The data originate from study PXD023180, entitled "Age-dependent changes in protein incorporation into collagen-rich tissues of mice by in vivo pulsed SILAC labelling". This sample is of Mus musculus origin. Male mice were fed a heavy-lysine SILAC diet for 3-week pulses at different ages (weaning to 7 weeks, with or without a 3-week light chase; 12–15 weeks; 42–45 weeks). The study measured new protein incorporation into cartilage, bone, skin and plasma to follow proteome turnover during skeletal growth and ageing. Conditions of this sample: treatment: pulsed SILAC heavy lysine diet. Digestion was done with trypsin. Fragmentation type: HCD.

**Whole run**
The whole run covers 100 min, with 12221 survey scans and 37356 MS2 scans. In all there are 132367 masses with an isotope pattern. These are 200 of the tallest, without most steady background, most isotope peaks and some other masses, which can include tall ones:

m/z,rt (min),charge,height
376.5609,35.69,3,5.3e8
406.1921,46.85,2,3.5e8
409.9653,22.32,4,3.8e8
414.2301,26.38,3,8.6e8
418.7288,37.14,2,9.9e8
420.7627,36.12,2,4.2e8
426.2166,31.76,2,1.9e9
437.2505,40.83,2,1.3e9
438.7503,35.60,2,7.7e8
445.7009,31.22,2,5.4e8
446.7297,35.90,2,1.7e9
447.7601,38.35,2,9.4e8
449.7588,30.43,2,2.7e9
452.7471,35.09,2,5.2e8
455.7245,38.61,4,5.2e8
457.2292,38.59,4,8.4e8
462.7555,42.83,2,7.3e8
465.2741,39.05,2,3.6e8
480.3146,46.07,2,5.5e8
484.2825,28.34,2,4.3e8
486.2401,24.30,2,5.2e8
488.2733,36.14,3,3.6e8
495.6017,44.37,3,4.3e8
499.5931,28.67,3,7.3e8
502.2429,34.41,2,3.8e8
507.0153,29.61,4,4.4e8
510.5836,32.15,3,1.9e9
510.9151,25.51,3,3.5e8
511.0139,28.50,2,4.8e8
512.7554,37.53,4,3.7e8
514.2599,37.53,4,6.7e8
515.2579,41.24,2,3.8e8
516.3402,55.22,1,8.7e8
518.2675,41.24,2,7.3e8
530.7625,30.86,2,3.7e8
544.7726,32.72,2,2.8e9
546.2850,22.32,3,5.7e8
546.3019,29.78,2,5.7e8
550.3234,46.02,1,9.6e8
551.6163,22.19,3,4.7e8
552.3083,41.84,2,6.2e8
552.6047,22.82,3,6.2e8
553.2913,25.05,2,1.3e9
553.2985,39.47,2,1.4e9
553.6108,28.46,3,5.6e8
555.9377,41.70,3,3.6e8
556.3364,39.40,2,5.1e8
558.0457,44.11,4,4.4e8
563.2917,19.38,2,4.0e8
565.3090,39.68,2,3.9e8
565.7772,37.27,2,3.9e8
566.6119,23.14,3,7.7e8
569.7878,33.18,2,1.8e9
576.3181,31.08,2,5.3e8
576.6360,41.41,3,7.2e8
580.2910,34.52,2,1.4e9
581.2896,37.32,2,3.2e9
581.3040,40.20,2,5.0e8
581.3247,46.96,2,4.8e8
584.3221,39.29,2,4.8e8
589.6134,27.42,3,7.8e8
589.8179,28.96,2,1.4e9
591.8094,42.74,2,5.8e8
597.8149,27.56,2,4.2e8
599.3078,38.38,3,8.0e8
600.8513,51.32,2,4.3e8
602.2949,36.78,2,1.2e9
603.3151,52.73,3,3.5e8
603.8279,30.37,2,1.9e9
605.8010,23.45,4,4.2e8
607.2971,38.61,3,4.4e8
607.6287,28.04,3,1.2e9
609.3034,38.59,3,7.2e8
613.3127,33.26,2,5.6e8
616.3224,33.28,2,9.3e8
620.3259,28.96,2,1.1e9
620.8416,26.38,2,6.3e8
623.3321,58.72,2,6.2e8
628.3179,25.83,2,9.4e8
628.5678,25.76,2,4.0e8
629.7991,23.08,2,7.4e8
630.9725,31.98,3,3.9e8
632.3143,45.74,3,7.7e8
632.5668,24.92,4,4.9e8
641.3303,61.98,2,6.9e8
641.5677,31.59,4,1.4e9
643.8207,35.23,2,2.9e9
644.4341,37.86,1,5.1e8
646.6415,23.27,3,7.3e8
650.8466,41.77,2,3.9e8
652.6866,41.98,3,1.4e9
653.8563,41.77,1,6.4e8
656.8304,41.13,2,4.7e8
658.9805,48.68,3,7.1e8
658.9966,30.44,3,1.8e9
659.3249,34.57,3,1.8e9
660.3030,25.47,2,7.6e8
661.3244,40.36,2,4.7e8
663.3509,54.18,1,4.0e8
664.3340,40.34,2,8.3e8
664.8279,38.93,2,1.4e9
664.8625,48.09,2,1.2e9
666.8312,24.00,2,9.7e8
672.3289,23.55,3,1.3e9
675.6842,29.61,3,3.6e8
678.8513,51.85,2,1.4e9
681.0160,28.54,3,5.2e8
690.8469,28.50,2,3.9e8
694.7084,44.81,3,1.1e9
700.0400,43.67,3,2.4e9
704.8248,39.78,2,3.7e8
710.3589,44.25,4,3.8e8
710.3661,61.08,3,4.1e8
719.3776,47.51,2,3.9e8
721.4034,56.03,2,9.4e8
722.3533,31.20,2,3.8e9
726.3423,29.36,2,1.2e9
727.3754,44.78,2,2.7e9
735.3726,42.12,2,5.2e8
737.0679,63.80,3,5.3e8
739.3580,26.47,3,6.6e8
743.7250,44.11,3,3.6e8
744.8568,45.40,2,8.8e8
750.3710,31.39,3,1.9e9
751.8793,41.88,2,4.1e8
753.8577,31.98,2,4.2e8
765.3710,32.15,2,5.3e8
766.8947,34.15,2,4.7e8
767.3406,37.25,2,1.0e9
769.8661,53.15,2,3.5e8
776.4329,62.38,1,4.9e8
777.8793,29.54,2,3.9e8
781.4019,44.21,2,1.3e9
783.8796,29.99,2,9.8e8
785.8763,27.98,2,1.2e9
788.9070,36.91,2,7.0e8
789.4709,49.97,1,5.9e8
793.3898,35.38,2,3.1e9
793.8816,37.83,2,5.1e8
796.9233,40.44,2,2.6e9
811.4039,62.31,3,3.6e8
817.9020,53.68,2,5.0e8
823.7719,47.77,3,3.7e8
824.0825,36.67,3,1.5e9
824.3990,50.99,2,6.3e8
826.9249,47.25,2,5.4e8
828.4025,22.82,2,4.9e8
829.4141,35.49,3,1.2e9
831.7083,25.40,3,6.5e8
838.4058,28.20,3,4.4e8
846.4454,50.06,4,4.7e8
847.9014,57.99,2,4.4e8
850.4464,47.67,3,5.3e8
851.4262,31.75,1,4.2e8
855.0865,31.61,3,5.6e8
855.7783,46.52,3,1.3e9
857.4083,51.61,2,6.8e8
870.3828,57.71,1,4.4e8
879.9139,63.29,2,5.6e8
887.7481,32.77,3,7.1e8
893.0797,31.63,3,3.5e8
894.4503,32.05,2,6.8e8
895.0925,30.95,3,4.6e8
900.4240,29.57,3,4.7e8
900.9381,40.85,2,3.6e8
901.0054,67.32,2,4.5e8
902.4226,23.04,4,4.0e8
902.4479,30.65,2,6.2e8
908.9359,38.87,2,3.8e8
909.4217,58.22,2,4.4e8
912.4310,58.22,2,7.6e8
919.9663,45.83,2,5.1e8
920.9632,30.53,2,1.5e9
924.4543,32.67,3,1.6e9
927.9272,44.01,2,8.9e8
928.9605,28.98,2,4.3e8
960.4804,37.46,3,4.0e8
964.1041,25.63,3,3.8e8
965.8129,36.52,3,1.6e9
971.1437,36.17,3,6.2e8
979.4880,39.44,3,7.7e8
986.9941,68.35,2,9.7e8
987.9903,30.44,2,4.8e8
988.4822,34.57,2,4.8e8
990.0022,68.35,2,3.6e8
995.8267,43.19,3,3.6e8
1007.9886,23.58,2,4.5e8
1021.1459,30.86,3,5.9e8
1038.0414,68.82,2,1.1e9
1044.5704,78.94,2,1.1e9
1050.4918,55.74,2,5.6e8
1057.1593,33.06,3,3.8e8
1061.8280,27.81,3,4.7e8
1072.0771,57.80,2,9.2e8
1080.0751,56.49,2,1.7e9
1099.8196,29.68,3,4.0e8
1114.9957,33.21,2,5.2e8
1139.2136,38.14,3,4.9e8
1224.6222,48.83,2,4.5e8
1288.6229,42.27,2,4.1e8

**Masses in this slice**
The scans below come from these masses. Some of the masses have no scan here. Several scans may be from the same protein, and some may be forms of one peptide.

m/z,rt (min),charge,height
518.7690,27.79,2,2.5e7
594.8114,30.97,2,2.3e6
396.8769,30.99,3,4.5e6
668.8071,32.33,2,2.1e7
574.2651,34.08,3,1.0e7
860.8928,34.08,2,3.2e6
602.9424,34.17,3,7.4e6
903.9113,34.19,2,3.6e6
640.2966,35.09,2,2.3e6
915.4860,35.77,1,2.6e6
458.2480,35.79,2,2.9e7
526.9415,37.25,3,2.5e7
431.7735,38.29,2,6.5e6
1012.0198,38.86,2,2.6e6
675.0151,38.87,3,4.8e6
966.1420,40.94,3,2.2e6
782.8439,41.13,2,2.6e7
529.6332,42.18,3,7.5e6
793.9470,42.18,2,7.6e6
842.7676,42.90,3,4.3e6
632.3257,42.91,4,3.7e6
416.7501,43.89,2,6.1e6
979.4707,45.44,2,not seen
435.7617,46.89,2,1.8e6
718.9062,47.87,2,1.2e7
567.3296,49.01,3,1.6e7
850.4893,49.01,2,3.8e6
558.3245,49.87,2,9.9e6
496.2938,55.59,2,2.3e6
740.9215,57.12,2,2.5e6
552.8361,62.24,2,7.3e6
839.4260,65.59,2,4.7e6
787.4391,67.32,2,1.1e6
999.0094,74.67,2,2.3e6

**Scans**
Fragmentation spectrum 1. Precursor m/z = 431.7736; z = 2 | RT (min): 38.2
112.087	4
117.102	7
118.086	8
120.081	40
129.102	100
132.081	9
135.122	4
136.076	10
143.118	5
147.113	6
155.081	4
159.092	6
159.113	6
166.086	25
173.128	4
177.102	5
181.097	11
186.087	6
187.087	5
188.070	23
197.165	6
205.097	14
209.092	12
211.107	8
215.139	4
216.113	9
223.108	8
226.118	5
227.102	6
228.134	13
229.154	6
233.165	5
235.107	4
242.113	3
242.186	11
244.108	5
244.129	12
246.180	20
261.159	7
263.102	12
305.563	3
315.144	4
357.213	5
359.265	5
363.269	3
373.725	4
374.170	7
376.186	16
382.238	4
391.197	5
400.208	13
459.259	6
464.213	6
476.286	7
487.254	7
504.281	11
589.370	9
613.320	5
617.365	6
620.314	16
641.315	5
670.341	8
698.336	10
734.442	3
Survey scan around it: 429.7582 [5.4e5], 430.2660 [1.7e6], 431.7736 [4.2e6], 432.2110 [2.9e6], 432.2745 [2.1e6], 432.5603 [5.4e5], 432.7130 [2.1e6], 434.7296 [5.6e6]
What it could be: unidentified

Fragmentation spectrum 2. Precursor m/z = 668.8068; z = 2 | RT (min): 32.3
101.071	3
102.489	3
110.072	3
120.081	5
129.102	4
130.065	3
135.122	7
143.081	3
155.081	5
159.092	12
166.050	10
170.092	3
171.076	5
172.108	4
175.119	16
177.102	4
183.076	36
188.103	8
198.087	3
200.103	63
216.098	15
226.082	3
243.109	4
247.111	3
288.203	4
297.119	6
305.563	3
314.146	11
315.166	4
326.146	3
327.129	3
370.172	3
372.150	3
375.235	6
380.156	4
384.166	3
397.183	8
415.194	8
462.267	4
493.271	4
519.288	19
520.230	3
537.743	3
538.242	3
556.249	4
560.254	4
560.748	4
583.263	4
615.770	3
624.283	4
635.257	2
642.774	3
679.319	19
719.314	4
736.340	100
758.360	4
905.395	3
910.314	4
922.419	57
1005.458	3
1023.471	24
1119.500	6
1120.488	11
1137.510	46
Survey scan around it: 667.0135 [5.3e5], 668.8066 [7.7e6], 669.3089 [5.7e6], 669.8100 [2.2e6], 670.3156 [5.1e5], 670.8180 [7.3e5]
What it could be: {"AQNTWGC[Carbamidomethyl]GSSLR": "99%"}
Assignments:
- Q immonium, 101.07
- W immonium, 159.09
- a2, 172.11
- y1, 175.12
- b2-NH3, 183.08
- internal NT-CO, 188.10
- internal NT-H2O, 198.09
- b2, 200.10
- internal NT, 216.10
- internal QN, 243.11
- y2, 288.20
- b3-NH3, 297.12
- b3, 314.15
- y3, 375.24
- b4-H2O, 397.18
- b4, 415.19
- y4, 462.27
- y5, 519.29
- y10-H2O(2+), 560.25
- y10-NH3(2+), 560.75
- b5-H2O, 583.26
- y11-H2O(2+), 624.28
- y6, 679.32
- y7-NH3, 719.31
- y7, 736.34
- y8-NH3, 905.40
- y8, 922.42
- y9-H2O, 1005.46
- y9, 1023.47
- y10-H2O, 1119.50
- y10-NH3, 1120.49
- y10, 1137.51

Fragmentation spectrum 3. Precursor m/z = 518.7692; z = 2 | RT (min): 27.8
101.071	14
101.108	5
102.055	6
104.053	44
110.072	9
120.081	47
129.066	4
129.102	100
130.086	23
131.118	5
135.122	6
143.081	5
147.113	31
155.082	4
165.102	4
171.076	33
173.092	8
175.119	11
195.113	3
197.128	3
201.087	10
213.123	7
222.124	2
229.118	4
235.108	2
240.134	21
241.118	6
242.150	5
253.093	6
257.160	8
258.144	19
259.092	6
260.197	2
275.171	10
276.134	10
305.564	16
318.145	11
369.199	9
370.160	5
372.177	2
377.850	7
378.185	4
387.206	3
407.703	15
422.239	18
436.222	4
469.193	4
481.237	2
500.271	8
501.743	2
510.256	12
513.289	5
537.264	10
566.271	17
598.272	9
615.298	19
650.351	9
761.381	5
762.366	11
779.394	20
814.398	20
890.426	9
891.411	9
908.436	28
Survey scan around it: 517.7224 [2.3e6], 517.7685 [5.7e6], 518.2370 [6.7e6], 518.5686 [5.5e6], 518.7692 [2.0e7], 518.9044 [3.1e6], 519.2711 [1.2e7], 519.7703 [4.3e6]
What it could be: {"KEELDFQK": "99%"}
Assignments:
- Q immonium, 101.07
- a1, 101.11
- E immonium, 102.06
- F immonium, 120.08
- y1-H2O, 129.10
- y1-NH3, 130.09
- y1, 147.11
- internal LD, 229.12
- b2-H2O, 240.13
- b2-NH3, 241.12
- y2-H2O, 257.16
- b2, 258.14
- internal EE, 259.09
- y2, 275.17
- internal FQ, 276.13
- b3-NH3, 370.16
- internal EEL, 372.18
- y3, 422.24
- b4, 500.27
- prec-NH3(2+), 510.26
- y4, 537.26
- b5-NH3, 598.27
- b5, 615.30
- y5, 650.35
- y6-H2O, 761.38
- b6, 762.37
- y6, 779.39
- b7, 890.43
- y7-NH3, 891.41
- y7, 908.44

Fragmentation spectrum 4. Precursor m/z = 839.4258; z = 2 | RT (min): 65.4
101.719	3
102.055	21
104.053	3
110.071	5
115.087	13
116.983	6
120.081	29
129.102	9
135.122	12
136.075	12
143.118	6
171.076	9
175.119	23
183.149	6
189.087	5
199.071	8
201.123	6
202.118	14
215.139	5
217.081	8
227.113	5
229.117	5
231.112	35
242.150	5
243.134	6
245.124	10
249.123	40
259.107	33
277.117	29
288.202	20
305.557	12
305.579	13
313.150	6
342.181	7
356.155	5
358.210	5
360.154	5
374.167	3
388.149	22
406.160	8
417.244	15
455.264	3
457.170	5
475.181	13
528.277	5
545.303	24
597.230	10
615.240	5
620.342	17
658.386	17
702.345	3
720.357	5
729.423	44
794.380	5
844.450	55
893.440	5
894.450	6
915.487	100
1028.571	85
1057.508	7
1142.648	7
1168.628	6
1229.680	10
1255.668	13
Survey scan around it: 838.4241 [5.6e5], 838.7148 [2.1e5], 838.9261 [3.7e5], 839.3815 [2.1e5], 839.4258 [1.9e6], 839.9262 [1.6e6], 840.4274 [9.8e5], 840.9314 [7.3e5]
What it could be: {"EFESRLADALQELR at M+1": "90%"}
Assignments:
- a1, 102.06
- F immonium, 120.08
- y1, 175.12
- internal ES-CO, 189.09
- internal ES-H2O, 199.07
- internal EL-CO, 215.14
- internal ES, 217.08
- internal LQ, 242.15
- internal EL, 243.13
- a2, 249.12
- b2-H2O, 259.11
- b2, 277.12
- y2, 288.20
- b3-H2O, 388.15
- b3, 406.16
- y3, 417.24
- b4-H2O, 475.18
- y4-NH3, 528.28
- y4, 545.30
- y5, 658.39
- y6, 729.42
- y7, 844.45
- y8, 915.49
- y9, 1028.57

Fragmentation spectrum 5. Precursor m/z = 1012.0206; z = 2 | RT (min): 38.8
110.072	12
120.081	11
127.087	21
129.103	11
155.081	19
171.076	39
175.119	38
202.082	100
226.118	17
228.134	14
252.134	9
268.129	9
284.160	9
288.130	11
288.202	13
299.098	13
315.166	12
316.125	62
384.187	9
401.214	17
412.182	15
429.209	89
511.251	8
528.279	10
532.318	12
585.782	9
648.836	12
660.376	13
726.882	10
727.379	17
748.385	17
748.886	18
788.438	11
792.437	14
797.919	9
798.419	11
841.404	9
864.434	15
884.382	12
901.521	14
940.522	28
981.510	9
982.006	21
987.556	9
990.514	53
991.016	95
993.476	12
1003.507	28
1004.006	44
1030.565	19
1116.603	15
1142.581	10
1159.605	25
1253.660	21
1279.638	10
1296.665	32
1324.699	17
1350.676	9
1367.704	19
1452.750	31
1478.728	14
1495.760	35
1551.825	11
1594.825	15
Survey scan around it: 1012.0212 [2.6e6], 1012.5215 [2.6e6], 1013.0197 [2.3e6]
What it could be: {"NSNLVGAAHEELQQSR[Deamidated]IR": "90%"}
Assignments:
- H immonium, 110.07
- y1, 175.12
- b2, 202.08
- internal NL, 228.13
- a3, 288.13
- y2, 288.20
- b3-NH3, 299.10
- internal SNL, 315.17
- b3, 316.13
- a4, 401.21
- b4-NH3, 412.18
- b4, 429.21
- b5-NH3, 511.25
- b5, 528.28
- y4, 532.32
- y10(2+), 648.84
- y5, 660.38
- b8, 727.38
- y13(2+), 748.39
- y13(2+) isotope, 748.89
- y6, 788.44
- y14(2+), 797.92
- y14(2+) isotope, 798.42
- b9, 864.43
- y7, 901.52
- b10, 993.48
- prec-NH3(2+), 1003.51
- prec-NH3(2+) isotope, 1004.01
- y8, 1030.57
- y9-NH3, 1142.58
- y9, 1159.61
- y10-NH3, 1279.64
- y10, 1296.67
- y11-NH3, 1350.68
- y11, 1367.70
- y13-NH3, 1478.73
- y13, 1495.76
- y14, 1594.83

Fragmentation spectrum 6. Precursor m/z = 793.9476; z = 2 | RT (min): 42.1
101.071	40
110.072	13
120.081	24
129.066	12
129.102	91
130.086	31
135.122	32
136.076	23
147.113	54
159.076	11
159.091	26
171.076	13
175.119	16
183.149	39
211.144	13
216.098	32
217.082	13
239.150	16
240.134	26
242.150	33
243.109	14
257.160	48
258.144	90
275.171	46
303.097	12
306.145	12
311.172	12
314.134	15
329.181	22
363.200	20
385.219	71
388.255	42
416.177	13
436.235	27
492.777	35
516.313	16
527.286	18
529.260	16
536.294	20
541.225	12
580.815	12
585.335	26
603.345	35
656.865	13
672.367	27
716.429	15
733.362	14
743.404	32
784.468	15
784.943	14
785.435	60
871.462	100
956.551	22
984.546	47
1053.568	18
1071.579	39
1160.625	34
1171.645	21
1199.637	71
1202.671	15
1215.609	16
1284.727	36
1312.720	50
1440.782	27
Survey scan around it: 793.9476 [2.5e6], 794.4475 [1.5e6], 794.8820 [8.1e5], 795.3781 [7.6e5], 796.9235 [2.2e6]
What it could be: {"RIDSLSAQLSQLQK": "99%"}
Assignments:
- Q immonium, 101.07
- y1-H2O, 129.10
- y1-NH3, 130.09
- y1, 147.11
- internal SA, 159.08
- internal SQ, 216.10
- internal QL, 242.15
- y2-H2O, 257.16
- y2-NH3, 258.14
- y2, 275.17
- internal QLS-H2O, 311.17
- internal QLS, 329.18
- b7-H2O(2+), 363.20
- b3, 385.22
- y3, 388.26
- b8(2+), 436.24
- b9(2+), 492.78
- y4, 516.31
- b10-H2O(2+), 527.29
- b10(2+), 536.29
- b5, 585.34
- y5, 603.35
- b12(2+), 656.87
- b6, 672.37
- y6, 716.43
- b7, 743.40
- prec-H2O(2+), 784.94
- prec-NH3(2+), 785.44
- b8, 871.46
- a9, 956.55
- b9, 984.55
- b10-H2O, 1053.57
- b10, 1071.58
- a11, 1171.65
- b11, 1199.64
- y11, 1202.67
- a12, 1284.73
- b12, 1312.72
- b13, 1440.78

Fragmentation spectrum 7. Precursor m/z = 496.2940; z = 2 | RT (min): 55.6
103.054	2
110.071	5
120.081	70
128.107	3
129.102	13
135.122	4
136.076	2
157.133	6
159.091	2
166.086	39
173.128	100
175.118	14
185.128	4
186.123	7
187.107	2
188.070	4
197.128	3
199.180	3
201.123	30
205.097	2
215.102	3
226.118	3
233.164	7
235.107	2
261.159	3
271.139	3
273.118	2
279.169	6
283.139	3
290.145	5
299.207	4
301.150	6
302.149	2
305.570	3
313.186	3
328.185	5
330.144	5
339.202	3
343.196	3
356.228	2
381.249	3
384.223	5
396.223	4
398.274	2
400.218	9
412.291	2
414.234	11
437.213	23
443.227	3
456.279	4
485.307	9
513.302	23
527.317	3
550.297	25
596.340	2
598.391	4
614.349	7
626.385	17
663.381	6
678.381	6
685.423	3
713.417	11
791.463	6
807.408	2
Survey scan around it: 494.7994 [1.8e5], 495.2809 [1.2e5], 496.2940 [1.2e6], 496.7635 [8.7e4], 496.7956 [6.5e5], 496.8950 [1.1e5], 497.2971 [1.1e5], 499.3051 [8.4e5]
What it could be: {"SLLGKDVLF": "98%"}
Assignments:
- F immonium, 120.08
- y1, 166.09
- a2, 173.13
- internal GK, 186.12
- internal DV-CO, 187.11
- b2, 201.12
- internal DV, 215.10
- y2-H2O, 261.16
- y2, 279.17
- internal LGK, 299.21
- internal GKD, 301.15
- internal DVL, 328.19
- internal KDV, 343.20
- internal GKDV, 400.22
- internal LLGK, 412.29
- internal LGKD, 414.23
- internal KDVL, 456.28
- b6-H2O, 596.34
- b6, 614.35
- y6, 678.38
- a7, 685.42
- b7, 713.42
- y7, 791.46

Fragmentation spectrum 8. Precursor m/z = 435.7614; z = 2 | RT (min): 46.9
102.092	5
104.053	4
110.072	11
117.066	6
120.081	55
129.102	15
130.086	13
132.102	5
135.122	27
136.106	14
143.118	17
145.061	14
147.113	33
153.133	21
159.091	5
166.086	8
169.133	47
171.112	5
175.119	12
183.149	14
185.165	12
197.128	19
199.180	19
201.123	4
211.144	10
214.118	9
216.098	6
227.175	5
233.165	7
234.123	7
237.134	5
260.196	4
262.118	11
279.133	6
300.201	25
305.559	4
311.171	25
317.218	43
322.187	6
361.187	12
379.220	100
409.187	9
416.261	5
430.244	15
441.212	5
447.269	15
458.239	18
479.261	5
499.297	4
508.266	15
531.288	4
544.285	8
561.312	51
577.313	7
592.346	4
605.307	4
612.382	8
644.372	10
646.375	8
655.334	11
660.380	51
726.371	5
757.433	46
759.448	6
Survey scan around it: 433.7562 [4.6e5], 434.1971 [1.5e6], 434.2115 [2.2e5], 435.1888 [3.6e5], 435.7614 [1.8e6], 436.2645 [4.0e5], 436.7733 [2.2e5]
What it could be: {"LPVNFFK[Label:13C(6)]": "99%"}
Assignments:
- F immonium, 120.08
- y1-H2O, 135.12
- y1-NH3, 136.11
- y1, 153.13
- internal PV-CO, 169.13
- a2, 183.15
- internal PV, 197.13
- b2, 211.14
- internal VN, 214.12
- internal NF-CO, 234.12
- internal NF, 262.12
- y2, 300.20
- internal PVN, 311.17
- internal VNF, 361.19
- y6(2+), 379.22
- internal NFF, 409.19
- y3-NH3, 430.24
- y3, 447.27
- internal PVNF, 458.24
- y4-NH3, 544.29
- y4, 561.31
- internal PVNFF, 605.31
- y5, 660.38
- y6, 757.43

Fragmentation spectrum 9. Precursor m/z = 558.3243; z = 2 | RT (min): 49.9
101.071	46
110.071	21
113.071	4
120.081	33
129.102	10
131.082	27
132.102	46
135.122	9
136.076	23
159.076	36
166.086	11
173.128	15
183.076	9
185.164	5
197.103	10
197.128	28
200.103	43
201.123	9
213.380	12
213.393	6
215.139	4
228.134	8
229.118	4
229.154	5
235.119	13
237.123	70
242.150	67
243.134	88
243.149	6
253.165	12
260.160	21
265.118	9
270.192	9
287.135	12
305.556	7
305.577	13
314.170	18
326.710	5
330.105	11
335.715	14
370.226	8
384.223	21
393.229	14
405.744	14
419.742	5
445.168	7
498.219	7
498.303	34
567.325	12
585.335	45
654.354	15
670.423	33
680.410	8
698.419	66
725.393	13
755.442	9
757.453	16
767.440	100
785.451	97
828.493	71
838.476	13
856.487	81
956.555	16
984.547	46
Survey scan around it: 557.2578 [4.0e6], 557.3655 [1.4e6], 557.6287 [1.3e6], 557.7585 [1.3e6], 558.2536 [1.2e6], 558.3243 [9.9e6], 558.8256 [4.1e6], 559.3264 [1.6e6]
What it could be: {"IRIDSLSAQL": "99%"}
Assignments:
- Q immonium, 101.07
- internal SA-CO, 131.08
- y1, 132.10
- internal SA, 159.08
- internal SL-CO, 173.13
- internal AQ, 200.10
- internal SL, 201.12
- internal ID, 229.12
- y2-H2O, 242.15
- y2-NH3, 243.13
- b2-NH3, 253.17
- y2, 260.16
- b2, 270.19
- internal SAQ, 287.14
- y3-NH3, 314.17
- b7-H2O(2+), 384.22
- b7(2+), 393.23
- b8-H2O(2+), 419.74
- b4, 498.30
- b5-H2O, 567.33
- b5, 585.34
- a6, 670.42
- b6-H2O, 680.41
- b6, 698.42
- a7, 757.45
- b7-H2O, 767.44
- b7, 785.45
- a8, 828.49
- b8-H2O, 838.48
- b8, 856.49
- a9, 956.56
- b9, 984.55

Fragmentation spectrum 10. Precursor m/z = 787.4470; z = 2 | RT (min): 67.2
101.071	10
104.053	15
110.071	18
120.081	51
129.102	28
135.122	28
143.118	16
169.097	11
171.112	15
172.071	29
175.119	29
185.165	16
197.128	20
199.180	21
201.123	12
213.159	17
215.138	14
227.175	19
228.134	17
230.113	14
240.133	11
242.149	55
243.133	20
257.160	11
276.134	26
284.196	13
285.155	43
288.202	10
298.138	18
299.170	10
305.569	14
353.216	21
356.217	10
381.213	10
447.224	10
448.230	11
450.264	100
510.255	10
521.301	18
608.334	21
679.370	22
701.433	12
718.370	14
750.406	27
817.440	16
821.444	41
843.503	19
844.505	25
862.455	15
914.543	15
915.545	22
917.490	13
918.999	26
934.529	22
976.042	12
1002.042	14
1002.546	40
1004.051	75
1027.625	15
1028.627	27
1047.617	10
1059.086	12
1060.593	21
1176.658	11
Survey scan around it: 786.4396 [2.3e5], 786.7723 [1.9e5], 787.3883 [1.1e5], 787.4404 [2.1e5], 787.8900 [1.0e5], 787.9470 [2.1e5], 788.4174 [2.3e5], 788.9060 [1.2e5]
What it could be: {"GNLLELLAAASAPAEK[Label:13C(6)]": "99%"}
Assignments:
- y1-H2O, 135.12
- b2, 172.07
- internal AAS, 230.11
- internal APA, 240.13
- a3, 257.16
- b3, 285.16
- internal PAE, 298.14
- internal LLE, 356.22
- b4-NH3, 381.21
- y4, 450.26
- b5-NH3, 510.26
- y5, 521.30
- y6, 608.33
- y7, 679.37
- y8, 750.41
- y9, 821.44
- y10, 934.53
- y11, 1047.62
- y12, 1176.66

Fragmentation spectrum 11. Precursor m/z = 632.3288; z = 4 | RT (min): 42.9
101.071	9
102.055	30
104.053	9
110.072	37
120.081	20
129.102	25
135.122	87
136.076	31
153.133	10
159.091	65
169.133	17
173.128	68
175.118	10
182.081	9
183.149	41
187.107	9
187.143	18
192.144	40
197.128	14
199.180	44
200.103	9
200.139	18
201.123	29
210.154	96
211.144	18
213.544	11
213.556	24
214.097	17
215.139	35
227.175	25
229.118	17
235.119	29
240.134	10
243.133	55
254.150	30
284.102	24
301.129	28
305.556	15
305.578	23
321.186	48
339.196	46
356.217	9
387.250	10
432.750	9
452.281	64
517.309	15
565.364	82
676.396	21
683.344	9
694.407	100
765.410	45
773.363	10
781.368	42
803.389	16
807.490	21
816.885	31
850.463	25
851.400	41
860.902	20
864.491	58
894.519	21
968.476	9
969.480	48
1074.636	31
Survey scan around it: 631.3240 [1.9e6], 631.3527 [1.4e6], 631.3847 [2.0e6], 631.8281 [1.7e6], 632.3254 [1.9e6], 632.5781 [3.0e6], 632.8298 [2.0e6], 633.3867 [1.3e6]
What it could be: {"WNTEDK[Label:13C(6)]VSHVSTGGGASLELLEGK[Label:13C(6)]": "90%"}
Assignments:
- E immonium, 102.06
- H immonium, 110.07
- y1-H2O, 135.12
- y1, 153.13
- W immonium, 159.09
- internal SL-CO, 173.13
- internal VS, 187.11
- y2-H2O, 192.14
- internal LL-CO, 199.18
- internal SL, 201.12
- y2, 210.15
- internal LE-CO, 215.14
- internal LL, 227.18
- internal LE, 243.13
- b2-NH3, 284.10
- b2, 301.13
- y3-H2O, 321.19
- y3, 339.20
- internal LEL, 356.22
- y4, 452.28
- y5, 565.36
- y6-H2O, 676.40
- y6, 694.41
- b15(2+), 781.37
- y7, 807.49
- b16(2+), 816.89
- b17-H2O(2+), 851.40
- y8, 894.52

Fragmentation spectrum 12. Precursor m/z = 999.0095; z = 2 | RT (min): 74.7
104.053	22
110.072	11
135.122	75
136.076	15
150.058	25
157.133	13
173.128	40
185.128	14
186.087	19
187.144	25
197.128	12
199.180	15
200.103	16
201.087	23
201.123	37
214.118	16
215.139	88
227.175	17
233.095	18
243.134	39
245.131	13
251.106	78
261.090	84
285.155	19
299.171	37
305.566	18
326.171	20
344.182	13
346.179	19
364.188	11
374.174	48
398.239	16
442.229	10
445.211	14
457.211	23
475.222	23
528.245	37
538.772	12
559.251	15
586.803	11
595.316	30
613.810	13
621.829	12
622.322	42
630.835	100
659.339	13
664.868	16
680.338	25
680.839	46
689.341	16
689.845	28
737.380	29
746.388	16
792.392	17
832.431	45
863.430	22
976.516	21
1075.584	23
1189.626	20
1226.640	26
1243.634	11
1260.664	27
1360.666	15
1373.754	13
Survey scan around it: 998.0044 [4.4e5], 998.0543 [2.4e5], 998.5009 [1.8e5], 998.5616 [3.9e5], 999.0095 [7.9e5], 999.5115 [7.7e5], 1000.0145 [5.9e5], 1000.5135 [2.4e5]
What it could be: {"ALK[Label:13C(6)]NNSNDIVNAIMELTM": "99%"}
Assignments:
- M immonium, 104.05
- y1, 150.06
- a2, 157.13
- b2, 185.13
- y2-H2O, 233.10
- y2, 251.11
- internal VNA, 285.16
- internal NAI, 299.17
- internal ELT-H2O, 326.17
- internal ELT, 344.18
- y3-H2O, 346.18
- y3, 364.19
- internal IME, 374.17
- internal IVNA, 398.24
- internal NDIV, 442.23
- internal AIME, 445.21
- y4-H2O, 475.22
- b11-NH3(2+), 586.80
- b11(2+), 595.32
- b12-H2O(2+), 621.83
- b12-NH3(2+), 622.32
- b12(2+), 630.84
- b8, 863.43
- b9, 976.52
- b10, 1075.58
- b11, 1189.63
- b12-NH3, 1243.63
- b12, 1260.66
- b13, 1373.75

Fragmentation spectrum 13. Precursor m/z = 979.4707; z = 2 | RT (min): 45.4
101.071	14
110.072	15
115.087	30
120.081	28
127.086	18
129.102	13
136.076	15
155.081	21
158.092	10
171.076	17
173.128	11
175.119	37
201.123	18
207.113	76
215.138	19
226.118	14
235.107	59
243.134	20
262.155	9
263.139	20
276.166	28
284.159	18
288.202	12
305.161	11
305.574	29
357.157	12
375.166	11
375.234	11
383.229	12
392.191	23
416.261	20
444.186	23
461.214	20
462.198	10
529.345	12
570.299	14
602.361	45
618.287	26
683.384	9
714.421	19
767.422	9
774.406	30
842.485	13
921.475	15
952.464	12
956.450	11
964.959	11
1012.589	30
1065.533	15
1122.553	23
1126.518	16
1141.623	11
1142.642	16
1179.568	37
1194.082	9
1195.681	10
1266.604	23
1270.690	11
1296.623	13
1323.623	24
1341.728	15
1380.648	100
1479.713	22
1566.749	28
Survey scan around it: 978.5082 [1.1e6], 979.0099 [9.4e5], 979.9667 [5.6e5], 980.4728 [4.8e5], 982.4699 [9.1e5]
What it could be: {"SFRSVGGSGGGSFGDNLVTR at M+1": "90%"}
Assignments:
- F immonium, 120.08
- y1-NH3, 158.09
- internal VT-CO, 173.13
- y1, 175.12
- internal VT, 201.12
- a2, 207.11
- b2, 235.11
- y2, 276.17
- y3, 375.23
- b4-NH3, 461.21
- y5, 602.36
- y7, 774.41
- y8, 921.48
- y10, 1065.53
- y11, 1122.55
- y12, 1179.57
- y13, 1266.60
- y14, 1323.62
- y15, 1380.65
- y16, 1479.71
- y17, 1566.75

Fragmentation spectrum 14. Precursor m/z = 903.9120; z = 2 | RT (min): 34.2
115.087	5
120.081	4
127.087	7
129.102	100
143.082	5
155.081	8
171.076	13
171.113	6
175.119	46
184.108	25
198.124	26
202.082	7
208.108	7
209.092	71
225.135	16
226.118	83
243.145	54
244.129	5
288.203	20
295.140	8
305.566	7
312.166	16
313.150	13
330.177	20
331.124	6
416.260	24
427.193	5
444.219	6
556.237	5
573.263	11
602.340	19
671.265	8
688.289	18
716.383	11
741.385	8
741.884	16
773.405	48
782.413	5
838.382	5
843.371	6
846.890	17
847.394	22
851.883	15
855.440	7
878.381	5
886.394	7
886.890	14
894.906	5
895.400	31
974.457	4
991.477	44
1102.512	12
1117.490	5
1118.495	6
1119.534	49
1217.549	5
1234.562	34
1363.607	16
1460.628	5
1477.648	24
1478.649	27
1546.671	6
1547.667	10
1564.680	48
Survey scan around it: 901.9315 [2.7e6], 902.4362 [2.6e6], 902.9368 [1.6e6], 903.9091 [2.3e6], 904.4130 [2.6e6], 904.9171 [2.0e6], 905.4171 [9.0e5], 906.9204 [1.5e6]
What it could be: {"NKSNEDQSMGNWQIR": "99%"}
Assignments:
- y1, 175.12
- internal SN, 202.08
- b2-H2O, 225.14
- b2-NH3, 226.12
- b2, 243.15
- y2, 288.20
- b3-H2O, 312.17
- b3-NH3, 313.15
- b3, 330.18
- internal SNE, 331.12
- y3, 416.26
- b4-NH3, 427.19
- b4, 444.22
- b5-NH3, 556.24
- b5, 573.26
- y4, 602.34
- b6-NH3, 671.27
- b6, 688.29
- y5, 716.38
- y6, 773.41
- y14-NH3(2+), 838.38
- y14(2+), 846.89
- y14(2+) isotope, 847.39
- prec-H2O(2+), 894.91
- prec-NH3(2+), 895.40
- y8-NH3, 974.46
- y8, 991.48
- y9-NH3, 1102.51
- y9, 1119.53
- y10, 1234.56
- y11, 1363.61
- y12-NH3, 1460.63
- y12, 1477.65
- y12 isotope, 1478.65
- y13-H2O, 1546.67
- y13-H2O isotope, 1547.67
- y13, 1564.68

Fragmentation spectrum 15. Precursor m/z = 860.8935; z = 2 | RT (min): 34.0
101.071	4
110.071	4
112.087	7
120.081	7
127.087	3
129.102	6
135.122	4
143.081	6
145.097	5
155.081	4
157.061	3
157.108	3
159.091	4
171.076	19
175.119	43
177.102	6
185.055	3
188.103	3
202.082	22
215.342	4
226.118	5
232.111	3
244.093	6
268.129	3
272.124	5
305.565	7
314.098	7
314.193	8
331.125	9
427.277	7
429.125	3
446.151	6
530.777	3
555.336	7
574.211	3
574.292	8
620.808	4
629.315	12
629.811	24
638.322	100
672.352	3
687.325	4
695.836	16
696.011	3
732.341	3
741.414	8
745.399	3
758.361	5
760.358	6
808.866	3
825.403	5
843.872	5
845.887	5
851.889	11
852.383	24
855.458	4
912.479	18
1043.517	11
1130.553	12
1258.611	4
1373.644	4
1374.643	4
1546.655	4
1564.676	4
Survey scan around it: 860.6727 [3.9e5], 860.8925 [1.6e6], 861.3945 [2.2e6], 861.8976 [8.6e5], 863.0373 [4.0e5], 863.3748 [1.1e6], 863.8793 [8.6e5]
What it could be: {"SNEDQSMGNWQIRR": "90%"}
Assignments:
- Q immonium, 101.07
- R-NH3 immonium, 112.09
- y1-H2O, 157.11
- W immonium, 159.09
- y1, 175.12
- b2-NH3, 185.06
- b2, 202.08
- internal NE, 244.09
- b3-NH3, 314.10
- y2-NH3, 314.19
- b3, 331.13
- y3-NH3, 427.28
- b4-NH3, 429.13
- b4, 446.15
- y8(2+), 530.78
- y4-NH3, 555.34
- b5, 574.21
- y9(2+), 574.29
- y10-H2O(2+), 629.32
- y10-NH3(2+), 629.81
- y10(2+), 638.32
- y11-NH3(2+), 687.33
- y11(2+), 695.84
- y5-NH3, 741.41
- y12(2+), 760.36
- y13-NH3(2+), 808.87
- prec-H2O(2+), 851.89
- prec-NH3(2+), 852.38
- y6-NH3, 855.46
- y7-NH3, 912.48
- y8-NH3, 1043.52
- y9-NH3, 1130.55
- y10-NH3, 1258.61
- y11-NH3, 1373.64
- y11-NH3 isotope, 1374.64

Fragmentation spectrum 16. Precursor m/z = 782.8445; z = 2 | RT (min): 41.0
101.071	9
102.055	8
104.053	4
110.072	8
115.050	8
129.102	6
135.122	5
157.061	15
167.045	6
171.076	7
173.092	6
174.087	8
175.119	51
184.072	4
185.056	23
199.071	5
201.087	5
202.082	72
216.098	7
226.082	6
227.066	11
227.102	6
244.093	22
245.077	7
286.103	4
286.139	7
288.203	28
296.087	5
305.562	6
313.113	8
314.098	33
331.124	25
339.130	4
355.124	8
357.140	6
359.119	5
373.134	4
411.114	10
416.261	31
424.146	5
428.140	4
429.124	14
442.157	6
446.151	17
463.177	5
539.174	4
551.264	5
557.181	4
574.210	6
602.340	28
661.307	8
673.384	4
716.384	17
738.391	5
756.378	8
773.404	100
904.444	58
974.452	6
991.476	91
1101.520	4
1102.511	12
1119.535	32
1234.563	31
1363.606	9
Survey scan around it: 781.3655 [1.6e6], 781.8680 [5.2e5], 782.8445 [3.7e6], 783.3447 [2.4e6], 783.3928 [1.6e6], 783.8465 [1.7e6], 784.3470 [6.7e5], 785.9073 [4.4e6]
Relative to scan 15, the neutral mass is about 156.10 Da lighter. Recurring here: scan 15's b2, b3, b4, b5 and y1.
What it could be: {"SNEDQSMGNWQIR": "99%"}
Assignments:
- Q immonium, 101.07
- E immonium, 102.06
- M immonium, 104.05
- a2, 174.09
- y1, 175.12
- b2-H2O, 184.07
- b2-NH3, 185.06
- b2, 202.08
- internal QS, 216.10
- internal NE-H2O, 226.08
- internal ED-H2O, 227.07
- internal NE, 244.09
- internal ED, 245.08
- y2, 288.20
- b3-H2O, 313.11
- b3-NH3, 314.10
- b3, 331.12
- internal EDQ-H2O, 355.12
- internal NED, 359.12
- internal EDQ, 373.13
- y3, 416.26
- b4-H2O, 428.14
- b4-NH3, 429.12
- b4, 446.15
- y9-H2O(2+), 551.26
- b5-NH3, 557.18
- b5, 574.21
- y4, 602.34
- y5, 716.38
- y6-NH3, 756.38
- y6, 773.40
- y7, 904.44
- y8-NH3, 974.45
- y8, 991.48
- y9-H2O, 1101.52
- y9-NH3, 1102.51
- y9, 1119.54
- y10, 1234.56
- y11, 1363.61

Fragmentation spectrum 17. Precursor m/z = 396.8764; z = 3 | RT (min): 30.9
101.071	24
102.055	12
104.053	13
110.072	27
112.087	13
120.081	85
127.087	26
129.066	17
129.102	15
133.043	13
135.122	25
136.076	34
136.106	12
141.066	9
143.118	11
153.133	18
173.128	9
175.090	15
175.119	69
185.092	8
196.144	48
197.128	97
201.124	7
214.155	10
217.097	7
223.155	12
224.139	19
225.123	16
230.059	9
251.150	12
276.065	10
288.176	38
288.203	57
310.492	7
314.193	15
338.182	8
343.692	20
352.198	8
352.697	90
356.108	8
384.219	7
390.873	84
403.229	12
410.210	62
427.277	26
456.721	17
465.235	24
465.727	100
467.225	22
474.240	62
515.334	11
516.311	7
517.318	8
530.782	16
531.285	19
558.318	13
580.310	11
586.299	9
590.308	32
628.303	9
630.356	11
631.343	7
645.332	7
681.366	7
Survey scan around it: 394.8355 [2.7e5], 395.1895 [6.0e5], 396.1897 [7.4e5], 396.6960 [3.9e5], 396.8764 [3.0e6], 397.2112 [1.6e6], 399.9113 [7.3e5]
What it could be: {"QLQDEMLRR": "99%"}
Assignments:
- a1, 101.07
- E immonium, 102.06
- M immonium, 104.05
- R-NH3 immonium, 112.09
- y1, 175.12
- a2, 214.16
- b2-H2O, 224.14
- b2-NH3, 225.12
- y4(2+), 288.18
- y2-NH3, 314.19
- y5-H2O(2+), 343.69
- b3-H2O, 352.20
- y5(2+), 352.70
- prec-H2O(3+), 390.87
- y6(2+), 410.21
- y3-NH3, 427.28
- y7-H2O(2+), 465.24
- y7-NH3(2+), 465.73
- b4-H2O, 467.23
- y7(2+), 474.24
- y8(2+), 530.78
- y8(2+) isotope, 531.29
- y4-NH3, 558.32

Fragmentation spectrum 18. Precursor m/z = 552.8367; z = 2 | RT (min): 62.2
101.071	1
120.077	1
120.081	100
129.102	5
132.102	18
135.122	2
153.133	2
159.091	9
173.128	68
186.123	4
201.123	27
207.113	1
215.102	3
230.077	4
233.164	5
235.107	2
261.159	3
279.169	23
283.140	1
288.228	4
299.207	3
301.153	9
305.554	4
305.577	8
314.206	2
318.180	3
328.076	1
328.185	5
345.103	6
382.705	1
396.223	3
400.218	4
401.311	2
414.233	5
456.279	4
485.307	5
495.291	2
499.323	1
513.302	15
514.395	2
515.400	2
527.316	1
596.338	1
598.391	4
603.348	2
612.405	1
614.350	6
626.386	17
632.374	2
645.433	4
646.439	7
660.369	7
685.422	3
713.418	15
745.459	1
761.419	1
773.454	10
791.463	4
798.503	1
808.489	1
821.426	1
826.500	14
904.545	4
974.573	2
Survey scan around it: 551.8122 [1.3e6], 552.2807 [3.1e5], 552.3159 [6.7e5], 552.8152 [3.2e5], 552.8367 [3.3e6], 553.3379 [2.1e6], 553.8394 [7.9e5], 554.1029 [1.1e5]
Against scan 7, the neutral mass is about 113.09 Da heavier. Recurring here: that scan's b2, b6 and b7. Shifted by that mass: scan 7's y1 to 279.17 (y2 here), y6 to 791.46 (y7 here), y7 to 904.55 (y8 here).
What it could be: {"SLLGKDVLFL": "99%"}
Assignments:
- F immonium, 120.08
- y1, 132.10
- a2, 173.13
- internal GK, 186.12
- b2, 201.12
- internal DV, 215.10
- y2-H2O, 261.16
- y2, 279.17
- internal LGK, 299.21
- b3, 314.21
- internal DVL, 328.19
- internal GKDV, 400.22
- internal LGKD, 414.23
- internal KDVL, 456.28
- b5, 499.32
- b6-H2O, 596.34
- b6, 614.35
- a7, 685.42
- b7, 713.42
- y7-H2O, 773.45
- y7, 791.46
- a8, 798.50
- b8-H2O, 808.49
- b8, 826.50
- y8, 904.55

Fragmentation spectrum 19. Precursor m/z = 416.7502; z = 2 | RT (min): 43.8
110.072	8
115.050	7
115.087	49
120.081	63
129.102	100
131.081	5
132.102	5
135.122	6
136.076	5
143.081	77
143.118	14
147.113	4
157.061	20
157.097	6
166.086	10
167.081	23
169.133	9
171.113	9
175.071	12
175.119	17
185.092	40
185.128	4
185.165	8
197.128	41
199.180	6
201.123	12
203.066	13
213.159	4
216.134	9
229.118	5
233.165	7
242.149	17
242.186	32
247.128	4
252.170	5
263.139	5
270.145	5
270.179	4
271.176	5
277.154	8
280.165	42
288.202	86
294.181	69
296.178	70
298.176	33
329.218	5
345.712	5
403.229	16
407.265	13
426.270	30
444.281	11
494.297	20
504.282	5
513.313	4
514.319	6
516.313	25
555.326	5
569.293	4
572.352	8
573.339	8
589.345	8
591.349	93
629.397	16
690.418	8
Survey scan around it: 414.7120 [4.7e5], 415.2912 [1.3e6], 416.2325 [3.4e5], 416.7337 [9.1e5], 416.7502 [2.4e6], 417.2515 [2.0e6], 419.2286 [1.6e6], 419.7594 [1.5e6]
What it could be: {"AAVPSIKF": "99%"}
Assignments:
- a2, 115.09
- F immonium, 120.08
- b2, 143.08
- internal AV-CO, 143.12
- internal PS-CO, 157.10
- y1, 166.09
- internal PS-H2O, 167.08
- internal VP-CO, 169.13
- internal AV, 171.11
- internal PS, 185.09
- internal VP, 197.13
- internal SI, 201.12
- b3, 242.15
- internal IK, 242.19
- y2-NH3, 277.15
- internal PSI-H2O, 280.17
- y2, 294.18
- y5(2+), 296.18
- internal PSI, 298.18
- internal SIK, 329.22
- y6(2+), 345.71
- y3, 407.27
- internal PSIK, 426.27
- y4, 494.30
- y5-H2O, 573.34
- y5, 591.35
- y6, 690.42

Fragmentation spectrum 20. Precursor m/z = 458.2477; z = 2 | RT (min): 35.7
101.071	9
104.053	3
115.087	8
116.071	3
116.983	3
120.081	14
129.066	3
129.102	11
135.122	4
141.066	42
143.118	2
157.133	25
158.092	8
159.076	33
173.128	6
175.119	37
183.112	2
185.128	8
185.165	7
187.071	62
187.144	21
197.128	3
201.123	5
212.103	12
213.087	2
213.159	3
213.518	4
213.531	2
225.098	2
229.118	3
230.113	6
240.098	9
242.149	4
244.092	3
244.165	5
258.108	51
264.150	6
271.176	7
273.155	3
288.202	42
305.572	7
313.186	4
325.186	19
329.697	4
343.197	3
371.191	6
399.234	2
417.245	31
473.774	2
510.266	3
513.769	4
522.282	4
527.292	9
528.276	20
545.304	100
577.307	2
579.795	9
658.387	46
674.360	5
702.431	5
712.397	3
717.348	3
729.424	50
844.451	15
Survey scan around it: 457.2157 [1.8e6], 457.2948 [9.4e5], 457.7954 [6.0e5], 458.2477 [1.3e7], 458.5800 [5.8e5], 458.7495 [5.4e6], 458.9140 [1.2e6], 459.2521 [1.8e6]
What it could be: {"ADALQELR": "99%"}
Assignments:
- Q immonium, 101.07
- internal AL-CO, 157.13
- y1-NH3, 158.09
- a2, 159.08
- y1, 175.12
- internal AL, 185.13
- b2, 187.07
- a3, 230.11
- b3-H2O, 240.10
- internal LQ, 242.15
- b3, 258.11
- y4-H2O(2+), 264.15
- y2-NH3, 271.18
- y4(2+), 273.16
- y2, 288.20
- internal ALQ, 313.19
- y5(2+), 329.70
- a4, 343.20
- b4, 371.19
- y3-H2O, 399.23
- y3, 417.25
- y4-H2O, 527.29
- y4-NH3, 528.28
- y4, 545.30
- y5, 658.39
- y6-NH3, 712.40
- y6, 729.42
- y7, 844.45

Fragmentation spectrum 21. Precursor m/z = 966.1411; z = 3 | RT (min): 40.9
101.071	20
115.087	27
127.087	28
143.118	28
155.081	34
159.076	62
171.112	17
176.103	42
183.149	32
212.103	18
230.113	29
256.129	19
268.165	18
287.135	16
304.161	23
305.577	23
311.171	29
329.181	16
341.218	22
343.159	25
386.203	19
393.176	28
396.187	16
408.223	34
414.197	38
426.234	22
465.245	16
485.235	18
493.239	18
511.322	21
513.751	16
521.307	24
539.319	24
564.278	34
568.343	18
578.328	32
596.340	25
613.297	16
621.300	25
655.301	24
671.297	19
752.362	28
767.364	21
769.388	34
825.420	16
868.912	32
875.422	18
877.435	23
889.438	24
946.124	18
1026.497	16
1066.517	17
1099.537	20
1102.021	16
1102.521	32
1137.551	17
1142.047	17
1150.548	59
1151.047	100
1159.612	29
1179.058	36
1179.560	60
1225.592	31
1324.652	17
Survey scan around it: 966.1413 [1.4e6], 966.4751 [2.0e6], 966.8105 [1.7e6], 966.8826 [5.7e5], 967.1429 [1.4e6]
What it could be: {"LDNARQSAERN[Deamidated]SNLVGAAHEELQQSR at M+2": "15%", "LDN[Deamidated]ARQSAERNSNLVGAAHEELQQSR at M+2": "10%", "LDNARQSAERNSN[Deamidated]LVGAAHEELQQSR at M+2": "5%"}
Assignments under the best match:
- Q immonium, 101.07
- internal QSA, 287.14
- internal LVGA, 341.22
- b3, 343.16
- a4, 386.20
- b4-H2O, 396.19
- b4, 414.20
- b9(2+), 493.24
- y8(2+), 513.75
- y11(2+), 613.30
- y16-NH3(2+), 868.91
- y16(2+), 877.44
- y7, 889.44
- y8, 1026.50
- y10-H2O, 1150.55
- y11, 1225.59
- y12, 1324.65

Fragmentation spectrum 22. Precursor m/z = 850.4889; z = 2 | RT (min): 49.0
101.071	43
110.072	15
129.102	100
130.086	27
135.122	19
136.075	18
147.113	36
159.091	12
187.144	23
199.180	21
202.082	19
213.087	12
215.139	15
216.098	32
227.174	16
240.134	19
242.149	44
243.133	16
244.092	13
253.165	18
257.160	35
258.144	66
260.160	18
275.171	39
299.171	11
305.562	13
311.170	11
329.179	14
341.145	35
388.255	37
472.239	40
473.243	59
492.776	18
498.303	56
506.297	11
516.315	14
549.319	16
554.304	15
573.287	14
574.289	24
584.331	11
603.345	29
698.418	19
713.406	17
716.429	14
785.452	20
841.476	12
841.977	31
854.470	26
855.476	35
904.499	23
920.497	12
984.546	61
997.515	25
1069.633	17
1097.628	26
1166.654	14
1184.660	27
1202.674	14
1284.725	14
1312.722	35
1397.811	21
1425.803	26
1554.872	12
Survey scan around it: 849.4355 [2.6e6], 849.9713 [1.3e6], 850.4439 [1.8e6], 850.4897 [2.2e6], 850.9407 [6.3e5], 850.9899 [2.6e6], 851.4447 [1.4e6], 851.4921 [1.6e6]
Relative to scan 6, the neutral mass is about 113.08 Da heavier. Recurring here: that scan's y1, y2, y3, y4, y5, y6 and y11. Shifted by that mass, divided by the ion's charge: that scan's b3 to 498.30 (b4 here), b5 to 698.42 (b6 here), b6 to 785.45 (b7 here), b8 to 984.55 (b9 here), b8(2+) to 492.78 (b9(2+) here).
What it could be: {"IRIDSLSAQLSQLQK": "99%"}
Assignments:
- Q immonium, 101.07
- y1-H2O, 129.10
- y1-NH3, 130.09
- y1, 147.11
- internal SQ, 216.10
- internal QL, 242.15
- b2-NH3, 253.17
- y2-H2O, 257.16
- y2-NH3, 258.14
- y2, 275.17
- internal QLS-H2O, 311.17
- internal QLS, 329.18
- y3, 388.26
- b9(2+), 492.78
- b4, 498.30
- y4, 516.32
- b10(2+), 549.32
- y5, 603.35
- b6, 698.42
- b13(2+), 713.41
- y6, 716.43
- b7, 785.45
- prec-H2O(2+), 841.48
- prec-NH3(2+), 841.98
- b9, 984.55
- a10, 1069.63
- b10, 1097.63
- b11-H2O, 1166.65
- b11, 1184.66
- y11, 1202.67
- a12, 1284.73
- b12, 1312.72
- a13, 1397.81
- b13, 1425.80

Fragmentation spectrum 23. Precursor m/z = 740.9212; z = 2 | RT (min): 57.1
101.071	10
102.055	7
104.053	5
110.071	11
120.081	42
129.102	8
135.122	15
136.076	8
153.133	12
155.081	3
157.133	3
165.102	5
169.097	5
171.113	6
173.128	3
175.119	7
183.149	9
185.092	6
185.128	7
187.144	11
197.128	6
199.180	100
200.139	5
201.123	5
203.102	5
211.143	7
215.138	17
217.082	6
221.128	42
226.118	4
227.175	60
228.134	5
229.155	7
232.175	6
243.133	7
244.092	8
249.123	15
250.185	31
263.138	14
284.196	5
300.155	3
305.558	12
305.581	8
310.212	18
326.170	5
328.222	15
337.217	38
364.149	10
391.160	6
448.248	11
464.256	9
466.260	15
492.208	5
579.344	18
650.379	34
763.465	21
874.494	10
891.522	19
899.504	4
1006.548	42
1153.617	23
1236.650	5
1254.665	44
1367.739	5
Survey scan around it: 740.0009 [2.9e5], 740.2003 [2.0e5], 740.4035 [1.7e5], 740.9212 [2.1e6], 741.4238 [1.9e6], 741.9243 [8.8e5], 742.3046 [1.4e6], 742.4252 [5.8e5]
What it could be: {"ILTFDQLALESPK[Label:13C(6)]": "99%"}
Assignments:
- Q immonium, 101.07
- E immonium, 102.06
- F immonium, 120.08
- y1-H2O, 135.12
- y1, 153.13
- internal LA-CO, 157.13
- internal SP, 185.09
- internal LA, 185.13
- internal LT-CO, 187.14
- internal LT-H2O, 197.13
- a2, 199.18
- internal LT, 215.14
- internal ES, 217.08
- internal TF-CO, 221.13
- b2, 227.18
- y2-H2O, 232.18
- internal LE, 243.13
- internal DQ, 244.09
- internal TF, 249.12
- y2, 250.19
- b3-H2O, 310.21
- b3, 328.22
- y3, 337.22
- internal TFD, 364.15
- internal FDQ, 391.16
- y4-H2O, 448.25
- y4, 466.26
- internal TFDQ, 492.21
- y5, 579.34
- y6, 650.38
- y7, 763.47
- y8-NH3, 874.49
- y8, 891.52
- y9, 1006.55
- y10, 1153.62
- y11-H2O, 1236.65
- y11, 1254.67
- y12, 1367.74

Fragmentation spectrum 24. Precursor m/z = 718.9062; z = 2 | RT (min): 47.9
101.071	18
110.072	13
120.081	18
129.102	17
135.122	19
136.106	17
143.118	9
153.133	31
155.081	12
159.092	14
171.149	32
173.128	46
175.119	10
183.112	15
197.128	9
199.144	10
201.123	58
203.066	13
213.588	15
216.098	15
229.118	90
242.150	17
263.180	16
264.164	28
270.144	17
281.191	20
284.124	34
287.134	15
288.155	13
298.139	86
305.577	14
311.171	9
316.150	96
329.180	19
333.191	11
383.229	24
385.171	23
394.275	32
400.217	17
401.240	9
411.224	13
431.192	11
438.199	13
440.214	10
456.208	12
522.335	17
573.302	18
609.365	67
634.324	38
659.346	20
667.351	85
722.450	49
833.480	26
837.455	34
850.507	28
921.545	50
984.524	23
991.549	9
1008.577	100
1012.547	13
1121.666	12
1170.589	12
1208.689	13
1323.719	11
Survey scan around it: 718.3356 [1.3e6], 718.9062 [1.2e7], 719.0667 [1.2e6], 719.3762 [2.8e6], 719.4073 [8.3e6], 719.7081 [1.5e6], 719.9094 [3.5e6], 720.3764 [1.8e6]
What it could be: {"IDSLSAQLSQLQK[Label:13C(6)]": "99%"}
Assignments:
- Q immonium, 101.07
- y1-H2O, 135.12
- y1-NH3, 136.11
- y1, 153.13
- a2, 201.12
- internal DS, 203.07
- internal SQ, 216.10
- b2, 229.12
- internal QL, 242.15
- y2-H2O, 263.18
- y2-NH3, 264.16
- y2, 281.19
- internal SAQ, 287.13
- a3, 288.16
- b3-H2O, 298.14
- internal QLS-H2O, 311.17
- b3, 316.15
- internal QLS, 329.18
- y3, 394.28
- internal LSAQ, 400.22
- b4-H2O, 411.22
- y4, 522.34
- y5, 609.37
- y6, 722.45
- y7-NH3, 833.48
- y7, 850.51
- y8, 921.55
- y9-NH3, 991.55
- y9, 1008.58
- y10, 1121.67
- y11, 1208.69
- y12, 1323.72

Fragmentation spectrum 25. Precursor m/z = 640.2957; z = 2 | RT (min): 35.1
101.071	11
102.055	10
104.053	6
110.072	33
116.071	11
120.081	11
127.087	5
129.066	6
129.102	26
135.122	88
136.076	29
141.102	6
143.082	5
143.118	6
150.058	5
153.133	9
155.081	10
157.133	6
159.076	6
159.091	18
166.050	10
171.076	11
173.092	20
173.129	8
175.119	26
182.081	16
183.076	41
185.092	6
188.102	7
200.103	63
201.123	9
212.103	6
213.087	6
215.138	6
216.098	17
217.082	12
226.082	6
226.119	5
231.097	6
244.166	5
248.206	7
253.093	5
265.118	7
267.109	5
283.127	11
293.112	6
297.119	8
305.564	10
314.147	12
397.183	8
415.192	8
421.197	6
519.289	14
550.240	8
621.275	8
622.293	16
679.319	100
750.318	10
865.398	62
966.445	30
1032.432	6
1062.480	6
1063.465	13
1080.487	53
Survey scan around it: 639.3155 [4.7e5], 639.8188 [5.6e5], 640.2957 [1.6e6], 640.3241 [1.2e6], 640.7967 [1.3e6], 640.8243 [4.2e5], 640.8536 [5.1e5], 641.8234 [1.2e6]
Relative to scan 2, this peptide measures about 57.02 Da lighter. The peaks in common include that scan's b2, b3, b4, y1 and y5. Shifted by that mass: that scan's y6 to 622.29, y7 to 679.32, y8 to 865.40, y9 to 966.45, y10 to 1080.49.
What it could be: {"AQNTWGCGSSLR": "99%"}
Assignments:
- Q immonium, 101.07
- W immonium, 159.09
- internal SL-CO, 173.13
- y1, 175.12
- b2-NH3, 183.08
- internal NT-CO, 188.10
- b2, 200.10
- internal SL, 201.12
- internal NT, 216.10
- b3-NH3, 297.12
- b3, 314.15
- b4-H2O, 397.18
- b4, 415.19
- y5, 519.29
- y6, 622.29
- y7, 679.32
- y8, 865.40
- y9, 966.45
- y10-H2O, 1062.48
- y10-NH3, 1063.47
- y10, 1080.49

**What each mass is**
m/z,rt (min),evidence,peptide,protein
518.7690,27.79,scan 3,KEELDFQK,Lmna
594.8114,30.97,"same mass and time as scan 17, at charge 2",QLQDEMLRR,Lmna
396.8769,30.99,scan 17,QLQDEMLRR,Lmna
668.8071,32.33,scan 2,AQNTWGC[Carbamidomethyl]GSSLR,Lmna
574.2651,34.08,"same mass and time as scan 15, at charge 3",SNEDQSMGNWQIRR,Lmna
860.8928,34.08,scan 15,SNEDQSMGNWQIRR,Lmna
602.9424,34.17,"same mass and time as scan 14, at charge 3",NKSNEDQSMGNWQIR,Lmna
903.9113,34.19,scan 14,NKSNEDQSMGNWQIR,Lmna
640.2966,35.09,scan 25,AQNTWGCGSSLR,Lmna
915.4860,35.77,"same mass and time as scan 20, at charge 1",ADALQELR,Lmna
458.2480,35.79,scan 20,ADALQELR,Lmna
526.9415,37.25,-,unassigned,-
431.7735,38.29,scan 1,unassigned,-
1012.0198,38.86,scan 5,NSNLVGAAHEELQQSR[Deamidated]IR,Lmna
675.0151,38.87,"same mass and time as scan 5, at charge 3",NSNLVGAAHEELQQSR[Deamidated]IR,Lmna
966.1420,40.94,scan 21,LDNARQSAERN[Deamidated]SNLVGAAHEELQQSR at M+2 (only a guess),"Lmna, if the peptide is right"
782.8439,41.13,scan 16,SNEDQSMGNWQIR,Lmna
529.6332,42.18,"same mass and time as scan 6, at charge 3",RIDSLSAQLSQLQK,Lmna
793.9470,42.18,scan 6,RIDSLSAQLSQLQK,Lmna
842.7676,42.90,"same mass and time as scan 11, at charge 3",WNTEDK[Label:13C(6)]VSHVSTGGGASLELLEGK[Label:13C(6)],Pgk1
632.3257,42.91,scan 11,WNTEDK[Label:13C(6)]VSHVSTGGGASLELLEGK[Label:13C(6)],Pgk1
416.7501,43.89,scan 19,AAVPSIKF,Pgk1
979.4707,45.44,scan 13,SFRSVGGSGGGSFGDNLVTR at M+1,Lmna
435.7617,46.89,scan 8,LPVNFFK[Label:13C(6)],Apobec2
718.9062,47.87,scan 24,IDSLSAQLSQLQK[Label:13C(6)],Lmna
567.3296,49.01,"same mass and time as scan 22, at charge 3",IRIDSLSAQLSQLQK,Lmna
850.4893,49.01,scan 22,IRIDSLSAQLSQLQK,Lmna
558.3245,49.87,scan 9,IRIDSLSAQL,Lmna
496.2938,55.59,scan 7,SLLGKDVLF,Pgk1
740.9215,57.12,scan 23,ILTFDQLALESPK[Label:13C(6)],Rpl18
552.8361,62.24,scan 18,SLLGKDVLFL,Pgk1
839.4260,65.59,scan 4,EFESRLADALQELR at M+1,Lmna
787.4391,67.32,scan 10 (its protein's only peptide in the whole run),GNLLELLAAASAPAEK[Label:13C(6)],Vwa1 (rests on one peptide)
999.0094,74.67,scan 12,ALK[Label:13C(6)]NNSNDIVNAIMELTM,Naca

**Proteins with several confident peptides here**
- Scans 2, 3, 4, 5, 6, 9, 13, 14, 15, 16, 17, 20, 22, 24 and 25: 14 peptides of Prelamin-A/C (Lmna, P48678). These scans cover residues 182-190, 201-208, 236-249, 281-311, 456-471, 516-527 and 626-645 of its 665 residues. Scan 21 may belong here too.
- Scans 7, 11, 18 and 19: 4 peptides of Phosphoglycerate kinase 1 (Pgk1, P09411). These scans cover residues 42-49, 87-96 and 383-406 of its 417 residues.